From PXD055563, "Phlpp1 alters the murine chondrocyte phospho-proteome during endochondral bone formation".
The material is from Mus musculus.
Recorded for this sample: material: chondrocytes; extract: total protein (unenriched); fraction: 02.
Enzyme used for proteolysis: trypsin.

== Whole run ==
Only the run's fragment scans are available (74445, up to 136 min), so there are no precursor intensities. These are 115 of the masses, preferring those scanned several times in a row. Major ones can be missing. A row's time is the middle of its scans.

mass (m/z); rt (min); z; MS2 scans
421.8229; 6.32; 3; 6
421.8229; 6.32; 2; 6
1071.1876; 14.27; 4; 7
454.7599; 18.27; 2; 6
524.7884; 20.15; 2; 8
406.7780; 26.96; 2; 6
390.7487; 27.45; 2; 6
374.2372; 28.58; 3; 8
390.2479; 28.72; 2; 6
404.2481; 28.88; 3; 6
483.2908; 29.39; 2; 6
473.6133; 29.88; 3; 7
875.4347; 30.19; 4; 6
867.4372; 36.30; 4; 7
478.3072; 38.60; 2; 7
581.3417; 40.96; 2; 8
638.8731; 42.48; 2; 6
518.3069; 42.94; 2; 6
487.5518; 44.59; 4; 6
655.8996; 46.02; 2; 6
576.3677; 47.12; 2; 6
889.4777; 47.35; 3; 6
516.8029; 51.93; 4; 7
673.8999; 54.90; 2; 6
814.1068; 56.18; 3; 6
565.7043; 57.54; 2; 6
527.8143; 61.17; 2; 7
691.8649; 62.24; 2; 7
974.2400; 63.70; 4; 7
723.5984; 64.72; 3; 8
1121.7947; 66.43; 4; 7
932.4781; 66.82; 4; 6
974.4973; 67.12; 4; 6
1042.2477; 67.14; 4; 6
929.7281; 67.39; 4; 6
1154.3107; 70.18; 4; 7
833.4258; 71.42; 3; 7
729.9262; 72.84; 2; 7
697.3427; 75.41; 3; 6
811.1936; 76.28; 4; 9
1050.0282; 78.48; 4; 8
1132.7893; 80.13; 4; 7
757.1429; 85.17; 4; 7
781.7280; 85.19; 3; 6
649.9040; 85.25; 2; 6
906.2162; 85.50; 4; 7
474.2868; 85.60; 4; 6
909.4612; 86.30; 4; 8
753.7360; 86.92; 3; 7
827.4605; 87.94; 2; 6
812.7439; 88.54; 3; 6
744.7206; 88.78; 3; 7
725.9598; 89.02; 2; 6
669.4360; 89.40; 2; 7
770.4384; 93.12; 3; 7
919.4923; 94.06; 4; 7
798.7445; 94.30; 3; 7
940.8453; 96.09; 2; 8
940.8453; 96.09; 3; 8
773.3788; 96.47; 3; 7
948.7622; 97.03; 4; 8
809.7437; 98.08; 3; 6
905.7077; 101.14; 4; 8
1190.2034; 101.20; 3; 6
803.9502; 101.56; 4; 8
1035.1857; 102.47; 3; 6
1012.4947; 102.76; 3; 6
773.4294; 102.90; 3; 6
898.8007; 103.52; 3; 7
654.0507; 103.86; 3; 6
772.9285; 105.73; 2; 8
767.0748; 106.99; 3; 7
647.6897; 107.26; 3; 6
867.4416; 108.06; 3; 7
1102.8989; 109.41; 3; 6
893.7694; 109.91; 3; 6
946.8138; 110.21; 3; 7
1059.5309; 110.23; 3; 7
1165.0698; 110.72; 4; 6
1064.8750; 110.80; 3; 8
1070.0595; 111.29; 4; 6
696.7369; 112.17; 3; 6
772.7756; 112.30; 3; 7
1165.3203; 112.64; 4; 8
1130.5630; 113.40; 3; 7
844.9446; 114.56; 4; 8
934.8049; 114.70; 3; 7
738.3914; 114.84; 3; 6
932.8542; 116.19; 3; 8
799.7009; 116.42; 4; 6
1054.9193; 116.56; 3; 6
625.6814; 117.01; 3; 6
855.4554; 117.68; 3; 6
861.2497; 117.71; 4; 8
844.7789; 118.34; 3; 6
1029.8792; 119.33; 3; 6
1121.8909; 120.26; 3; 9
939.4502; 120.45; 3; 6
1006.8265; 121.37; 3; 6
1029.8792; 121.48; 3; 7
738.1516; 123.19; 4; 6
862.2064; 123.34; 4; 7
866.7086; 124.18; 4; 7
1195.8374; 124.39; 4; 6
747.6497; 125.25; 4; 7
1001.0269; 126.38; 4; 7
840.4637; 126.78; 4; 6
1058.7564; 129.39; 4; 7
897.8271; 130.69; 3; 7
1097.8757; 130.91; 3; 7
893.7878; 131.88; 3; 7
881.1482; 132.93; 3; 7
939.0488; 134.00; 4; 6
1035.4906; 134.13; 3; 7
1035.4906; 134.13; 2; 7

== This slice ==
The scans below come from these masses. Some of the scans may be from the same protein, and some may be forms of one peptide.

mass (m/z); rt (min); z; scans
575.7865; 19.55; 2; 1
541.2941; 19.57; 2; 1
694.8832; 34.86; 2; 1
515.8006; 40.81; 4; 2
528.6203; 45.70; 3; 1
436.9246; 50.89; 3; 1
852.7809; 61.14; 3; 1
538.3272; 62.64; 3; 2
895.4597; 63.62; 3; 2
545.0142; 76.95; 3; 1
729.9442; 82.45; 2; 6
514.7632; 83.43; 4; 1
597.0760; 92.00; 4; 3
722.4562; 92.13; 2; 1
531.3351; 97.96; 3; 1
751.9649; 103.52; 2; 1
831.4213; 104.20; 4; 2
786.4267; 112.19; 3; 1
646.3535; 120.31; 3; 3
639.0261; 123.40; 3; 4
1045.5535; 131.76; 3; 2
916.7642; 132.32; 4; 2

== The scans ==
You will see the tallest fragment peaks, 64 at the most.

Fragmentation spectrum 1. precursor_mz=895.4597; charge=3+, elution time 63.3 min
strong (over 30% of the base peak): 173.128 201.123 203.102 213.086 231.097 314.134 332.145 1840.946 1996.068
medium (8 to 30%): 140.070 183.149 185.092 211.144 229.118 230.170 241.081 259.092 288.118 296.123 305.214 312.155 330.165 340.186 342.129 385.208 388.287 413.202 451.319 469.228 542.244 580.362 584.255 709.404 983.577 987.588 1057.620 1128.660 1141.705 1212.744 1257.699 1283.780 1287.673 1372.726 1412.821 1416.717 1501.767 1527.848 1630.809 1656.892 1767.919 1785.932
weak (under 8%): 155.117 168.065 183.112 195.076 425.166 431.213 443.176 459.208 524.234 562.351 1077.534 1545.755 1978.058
Match: TETVEEPLEEDEAAK(tmtpro)EEK(tmtpro)
Probability: 0.99
From: Endoplasmin (Hsp90b1, P08113)
Ion assignments: 173.128 internal-TV-CO, 183.112 internal-TV-H2O, 183.149 internal-PL-CO, 201.123 internal-TV, 203.102 a2, 211.144 internal-PL, 213.086 b2-H2O, 229.118 internal-VE, 231.097 b2, 241.081 internal-EE-H2O, 259.092 internal-EE, 305.214 tag ion, 312.155 internal-ETV-H2O, 314.134 b3-H2O, 330.165 internal-ETV, 332.145 b3, 340.186 internal-EPL, 413.202 b4-H2O, 431.213 b4, 451.319 y1, 459.208 internal-ETVE, 469.228 internal-EEPL, 542.244 b5-H2O, 562.351 y2-H2O, 580.362 y2, 584.255 internal-PLEED, 709.404 y3, 1141.705 y4, 1212.744 y5, 1283.780 y6, 1412.821 y7, 1527.848 y8, 1656.892 y9, 1767.919 y10-H2O, 1785.932 y10, 1978.058 y12-H2O, 1996.068 y12

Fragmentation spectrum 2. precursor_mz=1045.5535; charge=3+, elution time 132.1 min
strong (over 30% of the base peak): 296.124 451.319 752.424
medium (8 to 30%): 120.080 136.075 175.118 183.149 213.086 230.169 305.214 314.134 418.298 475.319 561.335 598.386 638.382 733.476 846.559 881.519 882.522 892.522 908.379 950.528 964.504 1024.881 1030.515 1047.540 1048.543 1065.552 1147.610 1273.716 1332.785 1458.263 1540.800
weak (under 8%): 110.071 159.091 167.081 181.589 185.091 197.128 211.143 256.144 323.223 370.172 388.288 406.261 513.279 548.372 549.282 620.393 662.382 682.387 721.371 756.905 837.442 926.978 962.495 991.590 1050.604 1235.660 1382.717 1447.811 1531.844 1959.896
Match: (tmtpro)-EDEDDK(tmtpro)TVM(ox)DLAVVLFETATLR
Probability: 0.90
From: Endoplasmin (Hsp90b1, P08113)
Ion assignments: 120.080 imm(F), 175.118 y1, 305.214 tag ion, 406.261 a1, 549.282 b2, 561.335 y5, 721.371 b7²⁺, 837.442 y7, 908.379 b5, 950.528 y8, 1332.785 y12, 1447.811 y13, 1540.800 b8

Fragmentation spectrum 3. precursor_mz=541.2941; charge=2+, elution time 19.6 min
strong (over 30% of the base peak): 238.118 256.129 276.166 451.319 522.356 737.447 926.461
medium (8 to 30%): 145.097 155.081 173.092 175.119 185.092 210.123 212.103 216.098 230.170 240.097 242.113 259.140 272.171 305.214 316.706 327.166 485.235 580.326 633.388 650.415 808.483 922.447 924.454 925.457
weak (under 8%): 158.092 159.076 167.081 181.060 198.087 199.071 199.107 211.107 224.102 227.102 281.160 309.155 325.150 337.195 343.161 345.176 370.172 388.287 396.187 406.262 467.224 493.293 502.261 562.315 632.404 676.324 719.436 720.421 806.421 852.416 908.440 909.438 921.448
Match: (tmtpro)-TSSPETR
Probability: 0.90
From: Symplekin (Sympk, Q80X82)
Ion assignments: 158.092 y1-NH3, 175.119 y1, 259.140 y2-NH3, 276.166 y2, 305.214 tag ion, 406.262 b1, 485.235 y4-NH3, 493.293 b2, 502.261 y4, 562.315 b3-H2O, 580.326 b3, 676.324 y6, 806.421 b5

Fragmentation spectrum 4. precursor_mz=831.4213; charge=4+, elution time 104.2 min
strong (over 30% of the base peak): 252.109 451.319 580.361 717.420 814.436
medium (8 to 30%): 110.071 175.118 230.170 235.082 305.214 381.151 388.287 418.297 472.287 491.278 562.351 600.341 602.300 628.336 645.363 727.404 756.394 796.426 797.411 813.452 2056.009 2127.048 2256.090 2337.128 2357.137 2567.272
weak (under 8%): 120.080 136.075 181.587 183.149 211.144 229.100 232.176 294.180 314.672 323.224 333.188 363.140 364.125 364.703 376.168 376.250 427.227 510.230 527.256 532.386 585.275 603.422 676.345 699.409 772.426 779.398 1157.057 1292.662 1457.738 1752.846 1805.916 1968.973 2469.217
Match: unassigned

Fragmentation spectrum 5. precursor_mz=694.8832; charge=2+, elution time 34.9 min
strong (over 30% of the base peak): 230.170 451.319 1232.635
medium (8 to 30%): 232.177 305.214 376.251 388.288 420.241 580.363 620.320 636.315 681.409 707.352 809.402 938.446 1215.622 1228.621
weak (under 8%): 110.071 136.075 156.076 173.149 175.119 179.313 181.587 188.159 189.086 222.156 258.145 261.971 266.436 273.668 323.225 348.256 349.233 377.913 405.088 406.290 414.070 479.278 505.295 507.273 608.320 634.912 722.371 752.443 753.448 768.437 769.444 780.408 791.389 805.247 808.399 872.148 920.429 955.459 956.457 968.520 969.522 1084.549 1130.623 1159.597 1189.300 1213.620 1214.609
Match: (tmtpro)-DSEATEK(tmtpro) selected as M+1
Probability: 0.99
From: Methionine synthase (Mtr, A6H5Y3)
Ion assignments: 305.214 tag ion, 420.241 b1, 451.319 y1, 479.278 a2, 507.273 b2, 580.363 y2, 608.320 a3, 636.315 b3, 681.409 y3, 707.352 b4, 752.443 y4, 753.448 y4 M+1, 780.408 a5, 808.399 b5, 809.402 b5 M+1, 968.520 y6, 969.522 y6 M+1

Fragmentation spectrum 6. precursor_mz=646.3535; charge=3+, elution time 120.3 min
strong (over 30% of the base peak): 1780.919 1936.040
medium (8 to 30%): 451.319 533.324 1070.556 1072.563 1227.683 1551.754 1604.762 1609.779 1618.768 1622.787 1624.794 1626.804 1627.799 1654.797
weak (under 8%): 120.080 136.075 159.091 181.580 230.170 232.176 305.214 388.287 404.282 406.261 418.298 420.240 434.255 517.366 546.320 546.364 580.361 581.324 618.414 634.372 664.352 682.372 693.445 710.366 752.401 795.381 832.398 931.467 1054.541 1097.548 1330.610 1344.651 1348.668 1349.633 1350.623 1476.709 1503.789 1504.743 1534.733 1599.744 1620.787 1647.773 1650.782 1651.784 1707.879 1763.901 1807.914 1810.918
Match: not identified

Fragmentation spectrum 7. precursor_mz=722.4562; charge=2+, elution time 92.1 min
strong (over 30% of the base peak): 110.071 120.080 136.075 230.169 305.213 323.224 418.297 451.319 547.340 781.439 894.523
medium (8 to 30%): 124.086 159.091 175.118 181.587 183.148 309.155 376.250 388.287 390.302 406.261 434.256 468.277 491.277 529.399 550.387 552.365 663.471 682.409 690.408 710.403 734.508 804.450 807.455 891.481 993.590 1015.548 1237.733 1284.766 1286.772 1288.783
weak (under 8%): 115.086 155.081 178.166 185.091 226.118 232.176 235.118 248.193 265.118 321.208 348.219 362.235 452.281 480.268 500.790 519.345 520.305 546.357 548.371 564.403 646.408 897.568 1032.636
Match: (tmtpro)-LEYALVK(tmtpro)
Probability: 0.98
From: Methionine synthase (Mtr, A6H5Y3)
Ion assignments: 136.075 imm(Y), 305.213 tag ion, 390.302 a1, 418.297 b1, 451.319 y1, 519.345 a2, 547.340 b2, 550.387 y2, 663.471 y3, 682.409 a3, 710.403 b3, 734.508 y4, 781.439 b4, 894.523 b5, 897.568 y5, 993.590 b6

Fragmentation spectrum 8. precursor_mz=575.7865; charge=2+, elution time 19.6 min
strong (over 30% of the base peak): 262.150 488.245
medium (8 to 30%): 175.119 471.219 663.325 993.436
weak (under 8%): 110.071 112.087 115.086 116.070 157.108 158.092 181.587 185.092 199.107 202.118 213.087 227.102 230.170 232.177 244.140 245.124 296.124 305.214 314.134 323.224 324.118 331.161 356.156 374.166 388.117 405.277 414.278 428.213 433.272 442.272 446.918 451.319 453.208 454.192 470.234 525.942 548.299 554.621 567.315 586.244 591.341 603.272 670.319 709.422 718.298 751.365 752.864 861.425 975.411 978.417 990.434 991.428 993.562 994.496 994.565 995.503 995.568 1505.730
Match: (tmtpro)-QDDPESR
Probability: 0.99
From: Tumor necrosis factor receptor superfamily member 6 (Fas, P25446)
Ion assignments: 112.087 imm(R-NH3), 157.108 y1-H2O, 158.092 y1-NH3, 175.119 y1, 185.092 internal-DP-CO, 199.107 internal-PE-CO, 213.087 internal-DP, 227.102 internal-PE, 244.140 y2-H2O, 245.124 y2-NH3, 262.150 y2, 296.124 internal-PES-H2O, 305.214 tag ion, 314.134 internal-PES, 374.166 y3-NH3, 405.277 a1, 433.272 b1, 470.234 y4-H2O, 471.219 y4-NH3, 488.245 y4, 548.299 b2, 586.244 y5-NH3, 603.272 y5, 663.325 b3, 718.298 y6

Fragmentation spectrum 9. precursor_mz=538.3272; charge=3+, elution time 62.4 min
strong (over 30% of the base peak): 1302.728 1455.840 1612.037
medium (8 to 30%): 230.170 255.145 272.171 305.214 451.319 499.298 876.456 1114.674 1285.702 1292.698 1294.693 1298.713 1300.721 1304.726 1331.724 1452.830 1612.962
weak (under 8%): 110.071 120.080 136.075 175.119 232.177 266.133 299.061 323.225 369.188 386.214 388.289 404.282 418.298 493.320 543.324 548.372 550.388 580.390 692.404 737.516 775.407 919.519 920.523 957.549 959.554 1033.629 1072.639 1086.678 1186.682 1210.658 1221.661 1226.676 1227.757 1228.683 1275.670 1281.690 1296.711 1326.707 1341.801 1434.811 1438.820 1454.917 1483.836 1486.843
Match: (tmtpro)-K(tmtpro)TFEINPR
Probability: 0.90
From: Endoplasmin (Hsp90b1, P08113)
Ion assignments: 120.080 imm(F), 175.119 y1, 255.145 y2-NH3, 272.171 y2, 305.214 tag ion, 369.188 y3-NH3, 386.214 y3, 493.320 b3²⁺, 499.298 y4, 737.516 b1, 775.407 y6, 876.456 y7, 1086.678 a4, 1114.674 b4, 1227.757 b5, 1341.801 b6, 1612.962 p

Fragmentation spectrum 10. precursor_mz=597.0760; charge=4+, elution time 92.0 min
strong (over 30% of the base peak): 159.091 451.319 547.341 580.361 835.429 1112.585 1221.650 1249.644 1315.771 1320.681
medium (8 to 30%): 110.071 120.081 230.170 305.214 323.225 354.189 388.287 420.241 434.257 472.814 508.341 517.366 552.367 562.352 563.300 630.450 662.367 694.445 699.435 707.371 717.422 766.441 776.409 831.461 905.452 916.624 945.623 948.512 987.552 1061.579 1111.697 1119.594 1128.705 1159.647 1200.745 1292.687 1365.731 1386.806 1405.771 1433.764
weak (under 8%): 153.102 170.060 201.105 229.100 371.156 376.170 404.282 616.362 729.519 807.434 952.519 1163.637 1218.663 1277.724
Match: no peptide assigned

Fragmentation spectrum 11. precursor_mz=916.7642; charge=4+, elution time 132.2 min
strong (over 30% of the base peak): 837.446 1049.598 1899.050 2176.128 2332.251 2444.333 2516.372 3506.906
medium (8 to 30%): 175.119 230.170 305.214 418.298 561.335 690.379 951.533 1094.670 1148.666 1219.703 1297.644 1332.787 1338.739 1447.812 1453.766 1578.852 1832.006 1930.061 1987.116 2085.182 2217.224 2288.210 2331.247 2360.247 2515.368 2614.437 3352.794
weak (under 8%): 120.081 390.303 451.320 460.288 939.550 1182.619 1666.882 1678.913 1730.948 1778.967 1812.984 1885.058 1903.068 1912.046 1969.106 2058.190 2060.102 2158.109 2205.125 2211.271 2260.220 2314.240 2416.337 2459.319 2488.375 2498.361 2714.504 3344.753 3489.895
Compared with scan 2, the neutral mass is about 529.39 Da heavier. The peaks in common include that scan's y1, y5, y7, y12 and y13.
Match: (tmtpro)-IK(tmtpro)EDEDDK(tmtpro)TVMDLAVVLFETATLR
Probability: 0.99
From: Endoplasmin (Hsp90b1, P08113)
Ion assignments: 120.081 imm(F), 175.119 y1, 305.214 tag ion, 390.303 a1, 418.298 b1, 460.288 y4, 561.335 y5, 690.379 y6, 837.446 y7, 1049.598 y9, 1094.670 b4, 1148.666 y10, 1219.703 y11, 1332.787 y12, 1338.739 b6, 1447.812 y13, 1453.766 b7, 1578.852 y14, 1778.967 y16, 1969.106 b9-H2O, 1987.116 b9, 2211.271 y17, 2217.224 b11, 2314.240 b12-H2O, 2332.251 b12, 2488.375 a14, 2498.361 b14-H2O, 2516.372 b14, 2714.504 b16, 3489.895 b23

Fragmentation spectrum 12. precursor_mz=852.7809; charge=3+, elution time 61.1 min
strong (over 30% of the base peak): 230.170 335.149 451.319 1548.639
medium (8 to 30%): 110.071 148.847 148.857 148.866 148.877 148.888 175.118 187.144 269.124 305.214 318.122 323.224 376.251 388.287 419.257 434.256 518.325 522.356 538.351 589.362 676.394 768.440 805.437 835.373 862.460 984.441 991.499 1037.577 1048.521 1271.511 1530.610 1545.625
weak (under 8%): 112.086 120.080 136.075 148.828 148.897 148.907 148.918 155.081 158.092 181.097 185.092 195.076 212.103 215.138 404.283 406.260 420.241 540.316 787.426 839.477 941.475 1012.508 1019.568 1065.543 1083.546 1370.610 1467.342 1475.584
Match: (tmtpro)-NVASEGEGQTLEPTATESK(tmtpro)
Probability: 0.99
From: Zinc finger transcription factor Trps1 (Trps1, Q925H1)
Ion assignments: 305.214 tag ion, 419.257 b1, 420.241 y5²⁺, 451.319 y1, 518.325 b2, 538.351 y2, 589.362 b3, 676.394 b4, 768.440 y4, 787.426 b5-H2O, 805.437 b5, 839.477 y5, 862.460 b6, 991.499 b7, 1019.568 y7-H2O, 1037.577 y7, 1048.521 b8

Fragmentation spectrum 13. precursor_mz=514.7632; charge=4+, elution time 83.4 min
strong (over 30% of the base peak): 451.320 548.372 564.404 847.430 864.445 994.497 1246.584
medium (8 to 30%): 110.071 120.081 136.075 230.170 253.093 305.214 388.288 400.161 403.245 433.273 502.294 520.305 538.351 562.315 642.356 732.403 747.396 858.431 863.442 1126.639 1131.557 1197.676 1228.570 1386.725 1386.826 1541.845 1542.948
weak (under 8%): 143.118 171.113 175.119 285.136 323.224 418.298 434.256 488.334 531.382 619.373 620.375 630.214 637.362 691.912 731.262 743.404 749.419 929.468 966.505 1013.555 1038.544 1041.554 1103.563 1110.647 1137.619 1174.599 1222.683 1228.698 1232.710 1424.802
Match: RVFITDDFHDMMPK(tmtpro)
Probability: 0.99
From: Endoplasmin (Hsp90b1, P08113)
Ion assignments: 110.071 imm(H), 120.081 b2-NH3²⁺, 253.093 internal-HD, 285.136 internal-FH, 305.214 tag ion, 400.161 internal-DFH, 403.245 b3, 451.320 y1, 548.372 y2, 732.403 b6, 847.430 b7, 966.505 a8, 994.497 b8, 1103.563 a9, 1131.557 b9, 1228.570 b10-H2O, 1246.584 b10

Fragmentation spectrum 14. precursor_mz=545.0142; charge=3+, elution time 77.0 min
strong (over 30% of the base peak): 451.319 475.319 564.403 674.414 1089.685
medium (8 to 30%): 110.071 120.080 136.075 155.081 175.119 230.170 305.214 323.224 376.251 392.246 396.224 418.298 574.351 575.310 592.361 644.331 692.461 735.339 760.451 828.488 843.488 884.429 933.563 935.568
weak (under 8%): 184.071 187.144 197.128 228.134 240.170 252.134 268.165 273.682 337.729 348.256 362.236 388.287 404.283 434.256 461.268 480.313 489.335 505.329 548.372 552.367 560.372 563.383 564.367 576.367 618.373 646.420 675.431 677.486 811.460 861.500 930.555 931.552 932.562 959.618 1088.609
Match: (tmtpro)-AVAQPGLQLK(tmtpro)
Probability: 0.99
From: Thrombospondin-3 (Thbs3, Q05895)
Ion assignments: 268.165 internal-PGL, 305.214 tag ion, 348.256 a1, 376.251 b1, 396.224 internal-VAQP, 451.319 y1, 475.319 b2, 480.313 y6²⁺, 564.403 y2, 646.420 a4, 674.414 b4, 675.431 y3-NH3, 692.461 y3, 811.460 b6-NH3, 828.488 b6, 959.618 y6

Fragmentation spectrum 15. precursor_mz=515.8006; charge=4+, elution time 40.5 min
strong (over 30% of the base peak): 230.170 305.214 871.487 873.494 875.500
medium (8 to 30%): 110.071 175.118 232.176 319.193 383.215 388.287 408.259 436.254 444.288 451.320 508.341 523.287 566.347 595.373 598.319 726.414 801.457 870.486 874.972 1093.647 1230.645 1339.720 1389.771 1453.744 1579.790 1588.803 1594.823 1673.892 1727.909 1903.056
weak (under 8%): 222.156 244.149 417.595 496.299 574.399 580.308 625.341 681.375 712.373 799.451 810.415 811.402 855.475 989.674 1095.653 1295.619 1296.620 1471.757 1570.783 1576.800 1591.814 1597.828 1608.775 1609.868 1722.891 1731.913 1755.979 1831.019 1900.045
Match: (tmtpro)-RIK(tmtpro)EDEDDK(tmtpro)
Probability: 0.90
From: Endoplasmin (Hsp90b1, P08113)
Ion assignments: 305.214 tag ion, 417.595 b5³⁺, 451.320 y1, 566.347 y2, 574.399 b2, 681.375 y3, 810.415 y4, 989.674 b3-NH3, 1609.868 b8

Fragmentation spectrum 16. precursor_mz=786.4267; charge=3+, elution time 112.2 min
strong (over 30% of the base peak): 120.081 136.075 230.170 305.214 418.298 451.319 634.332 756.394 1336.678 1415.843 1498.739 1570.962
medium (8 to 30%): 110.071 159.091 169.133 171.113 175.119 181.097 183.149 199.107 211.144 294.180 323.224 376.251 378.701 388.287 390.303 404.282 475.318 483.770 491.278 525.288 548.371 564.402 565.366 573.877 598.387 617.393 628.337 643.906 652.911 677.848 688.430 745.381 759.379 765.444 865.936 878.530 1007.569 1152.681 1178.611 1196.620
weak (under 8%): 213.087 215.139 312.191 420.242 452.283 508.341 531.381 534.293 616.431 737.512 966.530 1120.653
Match: (tmtpro)-ADHQPLTEASYVNLPTIAL
Probability: 0.99
From: Small ribosomal subunit protein uS2 (Rpsa, P14206)
Ion assignments: 110.071 imm(H), 136.075 imm(Y), 294.180 internal-PLT-H2O, 305.214 tag ion, 312.191 internal-PLT, 376.251 b1, 378.701 b4²⁺, 483.770 b6²⁺, 491.278 b2, 525.288 b7-H2O²⁺, 534.293 b7²⁺, 628.337 b3, 634.332 b9²⁺, 677.848 b10²⁺, 756.394 b4, 759.379 b11²⁺, 865.936 b13²⁺, 966.530 b6, 1178.611 b8-H2O, 1196.620 b8, 1336.678 b10-H2O

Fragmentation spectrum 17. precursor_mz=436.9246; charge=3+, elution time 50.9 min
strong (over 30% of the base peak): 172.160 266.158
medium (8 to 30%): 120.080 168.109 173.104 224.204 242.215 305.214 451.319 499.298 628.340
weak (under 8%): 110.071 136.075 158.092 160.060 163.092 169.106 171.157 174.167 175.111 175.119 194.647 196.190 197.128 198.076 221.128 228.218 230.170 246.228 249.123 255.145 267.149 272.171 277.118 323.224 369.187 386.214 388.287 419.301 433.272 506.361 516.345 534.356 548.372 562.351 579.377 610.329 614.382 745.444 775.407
Relative to scan 9, the neutral mass is about 304.21 Da lighter. The peaks in common include scan 9's y1, y2, y3, y4 and y6.
Match: K(tmtpro)TFEINPR
Probability: 0.60
Other candidates: (tmtpro)-KTFEINPR (confidence 0.40)
Too few site-determining ions to place the modification firmly.
From: Endoplasmin (Hsp90b1, P08113)
Ion assignments for the leading candidate: 120.080 imm(F), 158.092 y1-NH3, 175.119 y1, 255.145 y2-NH3, 272.171 y2, 305.214 tag ion, 369.187 y3-NH3, 386.214 y3, 499.298 y4, 506.361 a2, 516.345 b2-H2O, 534.356 b2, 610.329 y5-H2O, 628.340 y5, 775.407 y6

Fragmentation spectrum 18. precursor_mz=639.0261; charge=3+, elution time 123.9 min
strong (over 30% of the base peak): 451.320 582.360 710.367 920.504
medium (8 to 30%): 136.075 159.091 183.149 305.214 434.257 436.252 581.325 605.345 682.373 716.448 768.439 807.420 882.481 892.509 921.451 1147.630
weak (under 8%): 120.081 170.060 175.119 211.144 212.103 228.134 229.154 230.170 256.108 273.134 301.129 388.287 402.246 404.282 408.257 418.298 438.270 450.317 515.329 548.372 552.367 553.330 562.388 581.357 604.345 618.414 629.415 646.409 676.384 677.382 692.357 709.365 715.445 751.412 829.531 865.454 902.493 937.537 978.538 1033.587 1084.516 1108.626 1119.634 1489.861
Match: (tmtpro)-EFEPLLNWMK(tmtpro)
Probability: 0.99
From: Endoplasmin (Hsp90b1, P08113)
Ion assignments: 120.081 imm(F), 159.091 imm(W), 183.149 internal-PL-CO, 211.144 internal-PL, 228.134 internal-LN, 273.134 internal-NW-CO, 301.129 internal-NW, 305.214 tag ion, 434.257 b1, 438.270 internal-PLLN, 451.320 y1, 553.330 a2, 581.325 b2, 582.360 y2, 682.373 a3, 692.357 b3-H2O, 710.367 b3, 751.412 y3-NH3, 768.439 y3, 807.420 b4, 865.454 y4-NH3, 882.481 y4, 892.509 a5, 902.493 b5-H2O, 920.504 b5, 978.538 y5-NH3, 1033.587 b6, 1119.634 a7, 1147.630 b7

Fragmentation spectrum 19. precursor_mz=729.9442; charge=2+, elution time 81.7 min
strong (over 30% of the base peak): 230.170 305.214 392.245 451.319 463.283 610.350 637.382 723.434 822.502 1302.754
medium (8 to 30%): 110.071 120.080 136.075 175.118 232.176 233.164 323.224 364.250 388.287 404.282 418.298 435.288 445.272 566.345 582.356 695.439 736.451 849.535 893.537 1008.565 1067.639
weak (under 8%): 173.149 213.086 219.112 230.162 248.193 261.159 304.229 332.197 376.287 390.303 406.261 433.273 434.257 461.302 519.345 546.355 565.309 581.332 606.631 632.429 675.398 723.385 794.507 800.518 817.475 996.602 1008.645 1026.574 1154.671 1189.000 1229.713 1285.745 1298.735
Match: (tmtpro)-SAFLVADK(tmtpro)
Probability: 0.99
From: Endoplasmin (Hsp90b1, P08113)
Ion assignments: 120.080 imm(F), 219.112 internal-AF, 233.164 internal-FL-CO, 261.159 internal-FL, 305.214 tag ion, 332.197 internal-AFL, 364.250 a1, 392.245 b1, 435.288 a2, 445.272 b2-H2O, 451.319 y1, 463.283 b2, 566.345 y2, 582.356 a3, 610.350 b3, 637.382 y3, 695.439 a4, 723.434 b4, 736.451 y4, 794.507 a5, 822.502 b5, 849.535 y5, 893.537 b6, 996.602 y6, 1008.565 b7, 1067.639 y7

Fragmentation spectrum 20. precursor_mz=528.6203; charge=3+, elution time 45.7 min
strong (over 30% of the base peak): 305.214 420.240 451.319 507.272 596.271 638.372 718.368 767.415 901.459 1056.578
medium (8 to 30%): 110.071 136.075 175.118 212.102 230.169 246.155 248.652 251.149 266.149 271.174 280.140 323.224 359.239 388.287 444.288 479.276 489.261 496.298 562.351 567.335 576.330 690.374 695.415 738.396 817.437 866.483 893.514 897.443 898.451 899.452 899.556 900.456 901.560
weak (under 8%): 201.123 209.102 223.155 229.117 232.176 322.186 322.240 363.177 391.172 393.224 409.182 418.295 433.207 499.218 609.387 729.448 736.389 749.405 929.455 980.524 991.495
Match: (tmtpro)-DSPNVEAAHLAR
Probability: 0.99
From: Zinc finger transcription factor Trps1 (Trps1, Q925H1)
Ion assignments: 110.071 imm(H), 175.118 y1, 201.123 internal-VE-CO, 209.102 internal-AH, 212.102 internal-PN, 223.155 internal-HL-CO, 229.117 internal-VE, 246.155 y2, 248.652 y4²⁺, 251.149 internal-HL, 280.140 internal-AAH, 305.214 tag ion, 322.186 internal-AHL, 359.239 y3, 393.224 internal-AAHL, 409.182 internal-EAAH, 420.240 b1, 479.276 a2, 489.261 b2-H2O, 496.298 y4, 507.272 b2, 567.335 y5, 576.330 a3, 638.372 y6, 690.374 a4, 718.368 b4, 749.405 y7-H2O, 767.415 y7, 817.437 b5, 866.483 y8, 929.455 b6-NH3, 980.524 y9

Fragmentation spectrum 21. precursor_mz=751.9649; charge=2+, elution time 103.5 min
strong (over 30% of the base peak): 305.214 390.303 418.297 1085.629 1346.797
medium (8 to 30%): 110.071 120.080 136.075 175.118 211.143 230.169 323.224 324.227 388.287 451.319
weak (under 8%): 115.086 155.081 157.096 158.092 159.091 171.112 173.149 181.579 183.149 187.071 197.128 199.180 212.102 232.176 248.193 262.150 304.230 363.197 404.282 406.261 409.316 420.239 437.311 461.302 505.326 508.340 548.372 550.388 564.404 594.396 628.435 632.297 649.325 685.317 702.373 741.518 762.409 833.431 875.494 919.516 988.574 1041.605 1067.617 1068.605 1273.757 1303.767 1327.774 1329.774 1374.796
Match: (tmtpro)-IPLLIGGATTSR
Probability: 0.99
From: Methionine synthase (Mtr, A6H5Y3)
Ion assignments: 158.092 y1-NH3, 175.118 y1, 262.150 y2, 305.214 tag ion, 324.227 internal-PLL, 363.197 y3, 390.303 a1, 418.297 b1, 437.311 internal-PLLI, 628.435 b3, 632.297 y7-NH3, 649.325 y7, 741.518 b4, 762.409 y8, 875.494 y9, 988.574 y10, 1067.617 y11-H2O, 1068.605 y11-NH3, 1085.629 y11

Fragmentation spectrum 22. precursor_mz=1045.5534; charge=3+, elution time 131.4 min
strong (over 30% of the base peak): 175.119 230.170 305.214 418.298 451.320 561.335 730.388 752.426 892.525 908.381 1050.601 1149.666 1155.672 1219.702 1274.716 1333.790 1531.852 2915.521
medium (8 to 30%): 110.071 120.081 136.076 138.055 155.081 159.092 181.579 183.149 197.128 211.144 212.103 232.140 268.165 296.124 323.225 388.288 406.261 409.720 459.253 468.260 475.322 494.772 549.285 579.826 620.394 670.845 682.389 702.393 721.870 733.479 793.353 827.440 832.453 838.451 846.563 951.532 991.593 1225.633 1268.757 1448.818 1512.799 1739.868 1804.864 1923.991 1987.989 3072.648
The same precursor as scan 2. The peaks in common include that scan's b2, b5, y1 and y5.
Match: (tmtpro)-EDEDDK(tmtpro)TVM(ox)DLAVVLFETATLR
Probability: 0.90
From: Endoplasmin (Hsp90b1, P08113)
Ion assignments: 120.081 imm(F), 175.119 y1, 305.214 tag ion, 406.261 a1, 549.285 b2, 561.335 y5, 670.845 b6²⁺, 793.353 b4, 838.451 y15-H2O²⁺, 908.381 b5, 1219.702 y11

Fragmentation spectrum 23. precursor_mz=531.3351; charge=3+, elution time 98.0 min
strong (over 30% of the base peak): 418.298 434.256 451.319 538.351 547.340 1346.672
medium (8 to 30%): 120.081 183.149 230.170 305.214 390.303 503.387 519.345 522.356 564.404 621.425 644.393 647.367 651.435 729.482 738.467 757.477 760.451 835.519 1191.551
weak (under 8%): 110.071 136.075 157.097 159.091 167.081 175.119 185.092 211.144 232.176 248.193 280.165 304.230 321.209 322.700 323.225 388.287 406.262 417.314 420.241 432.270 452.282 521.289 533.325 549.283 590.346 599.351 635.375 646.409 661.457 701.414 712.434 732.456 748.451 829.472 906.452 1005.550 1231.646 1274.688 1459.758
Match: (tmtpro)-EIPLPSLSK(tmtpro)
Probability: 0.99
From: Zinc finger transcription factor Trps1 (Trps1, Q925H1)
Ion assignments: 305.214 tag ion, 406.262 a1, 434.256 b1, 451.319 y1, 519.345 a2, 538.351 y2, 547.340 b2, 644.393 b3, 651.435 y3, 729.482 a4, 738.467 y4, 757.477 b4, 835.519 y5

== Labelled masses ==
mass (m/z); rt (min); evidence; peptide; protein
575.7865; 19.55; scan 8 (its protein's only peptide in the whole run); (tmtpro)-QDDPESR; Fas (rests on one peptide)
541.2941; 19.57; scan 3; (tmtpro)-TSSPETR; Sympk
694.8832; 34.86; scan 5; (tmtpro)-DSEATEK(tmtpro) selected as M+1; Mtr
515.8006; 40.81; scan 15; (tmtpro)-RIK(tmtpro)EDEDDK(tmtpro); Hsp90b1
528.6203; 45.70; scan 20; (tmtpro)-DSPNVEAAHLAR; Trps1
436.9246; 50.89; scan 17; K(tmtpro)TFEINPR (site uncertain); Hsp90b1
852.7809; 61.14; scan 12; (tmtpro)-NVASEGEGQTLEPTATESK(tmtpro); Trps1
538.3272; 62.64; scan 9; (tmtpro)-K(tmtpro)TFEINPR; Hsp90b1
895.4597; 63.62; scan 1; TETVEEPLEEDEAAK(tmtpro)EEK(tmtpro); Hsp90b1
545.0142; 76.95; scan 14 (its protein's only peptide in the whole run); (tmtpro)-AVAQPGLQLK(tmtpro); Thbs3 (rests on one peptide)
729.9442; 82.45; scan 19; (tmtpro)-SAFLVADK(tmtpro); Hsp90b1
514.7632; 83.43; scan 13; RVFITDDFHDMMPK(tmtpro); Hsp90b1
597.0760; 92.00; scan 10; unassigned; -
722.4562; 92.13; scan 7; (tmtpro)-LEYALVK(tmtpro); Mtr
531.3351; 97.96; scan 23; (tmtpro)-EIPLPSLSK(tmtpro); Trps1
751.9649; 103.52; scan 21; (tmtpro)-IPLLIGGATTSR; Mtr
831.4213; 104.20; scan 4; unassigned; -
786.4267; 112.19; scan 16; (tmtpro)-ADHQPLTEASYVNLPTIAL; Rpsa
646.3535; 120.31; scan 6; unassigned; -
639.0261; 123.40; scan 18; (tmtpro)-EFEPLLNWMK(tmtpro); Hsp90b1
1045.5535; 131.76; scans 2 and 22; (tmtpro)-EDEDDK(tmtpro)TVM(ox)DLAVVLFETATLR; Hsp90b1
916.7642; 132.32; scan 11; (tmtpro)-IK(tmtpro)EDEDDK(tmtpro)TVMDLAVVLFETATLR; Hsp90b1

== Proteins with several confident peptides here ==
- Scans 1, 2, 9, 11, 13, 15, 17, 18, 19 and 22: 8 peptides of Endoplasmin (Hsp90b1, P08113). These scans cover residues 201-208, 286-303, 415-428, 614-623, 683-690 and 700-724 of its 802 residues.
- Scans 5, 7 and 21: 3 peptides of Methionine synthase (Mtr, A6H5Y3). These scans cover residues 627-633, 663-669 and 842-853 of its 1253 residues.
- Scans 12, 20 and 23: 3 peptides of Zinc finger transcription factor Trps1 (Trps1, Q925H1). These scans cover residues 11-29, 829-840 and 995-1003 of its 1281 residues.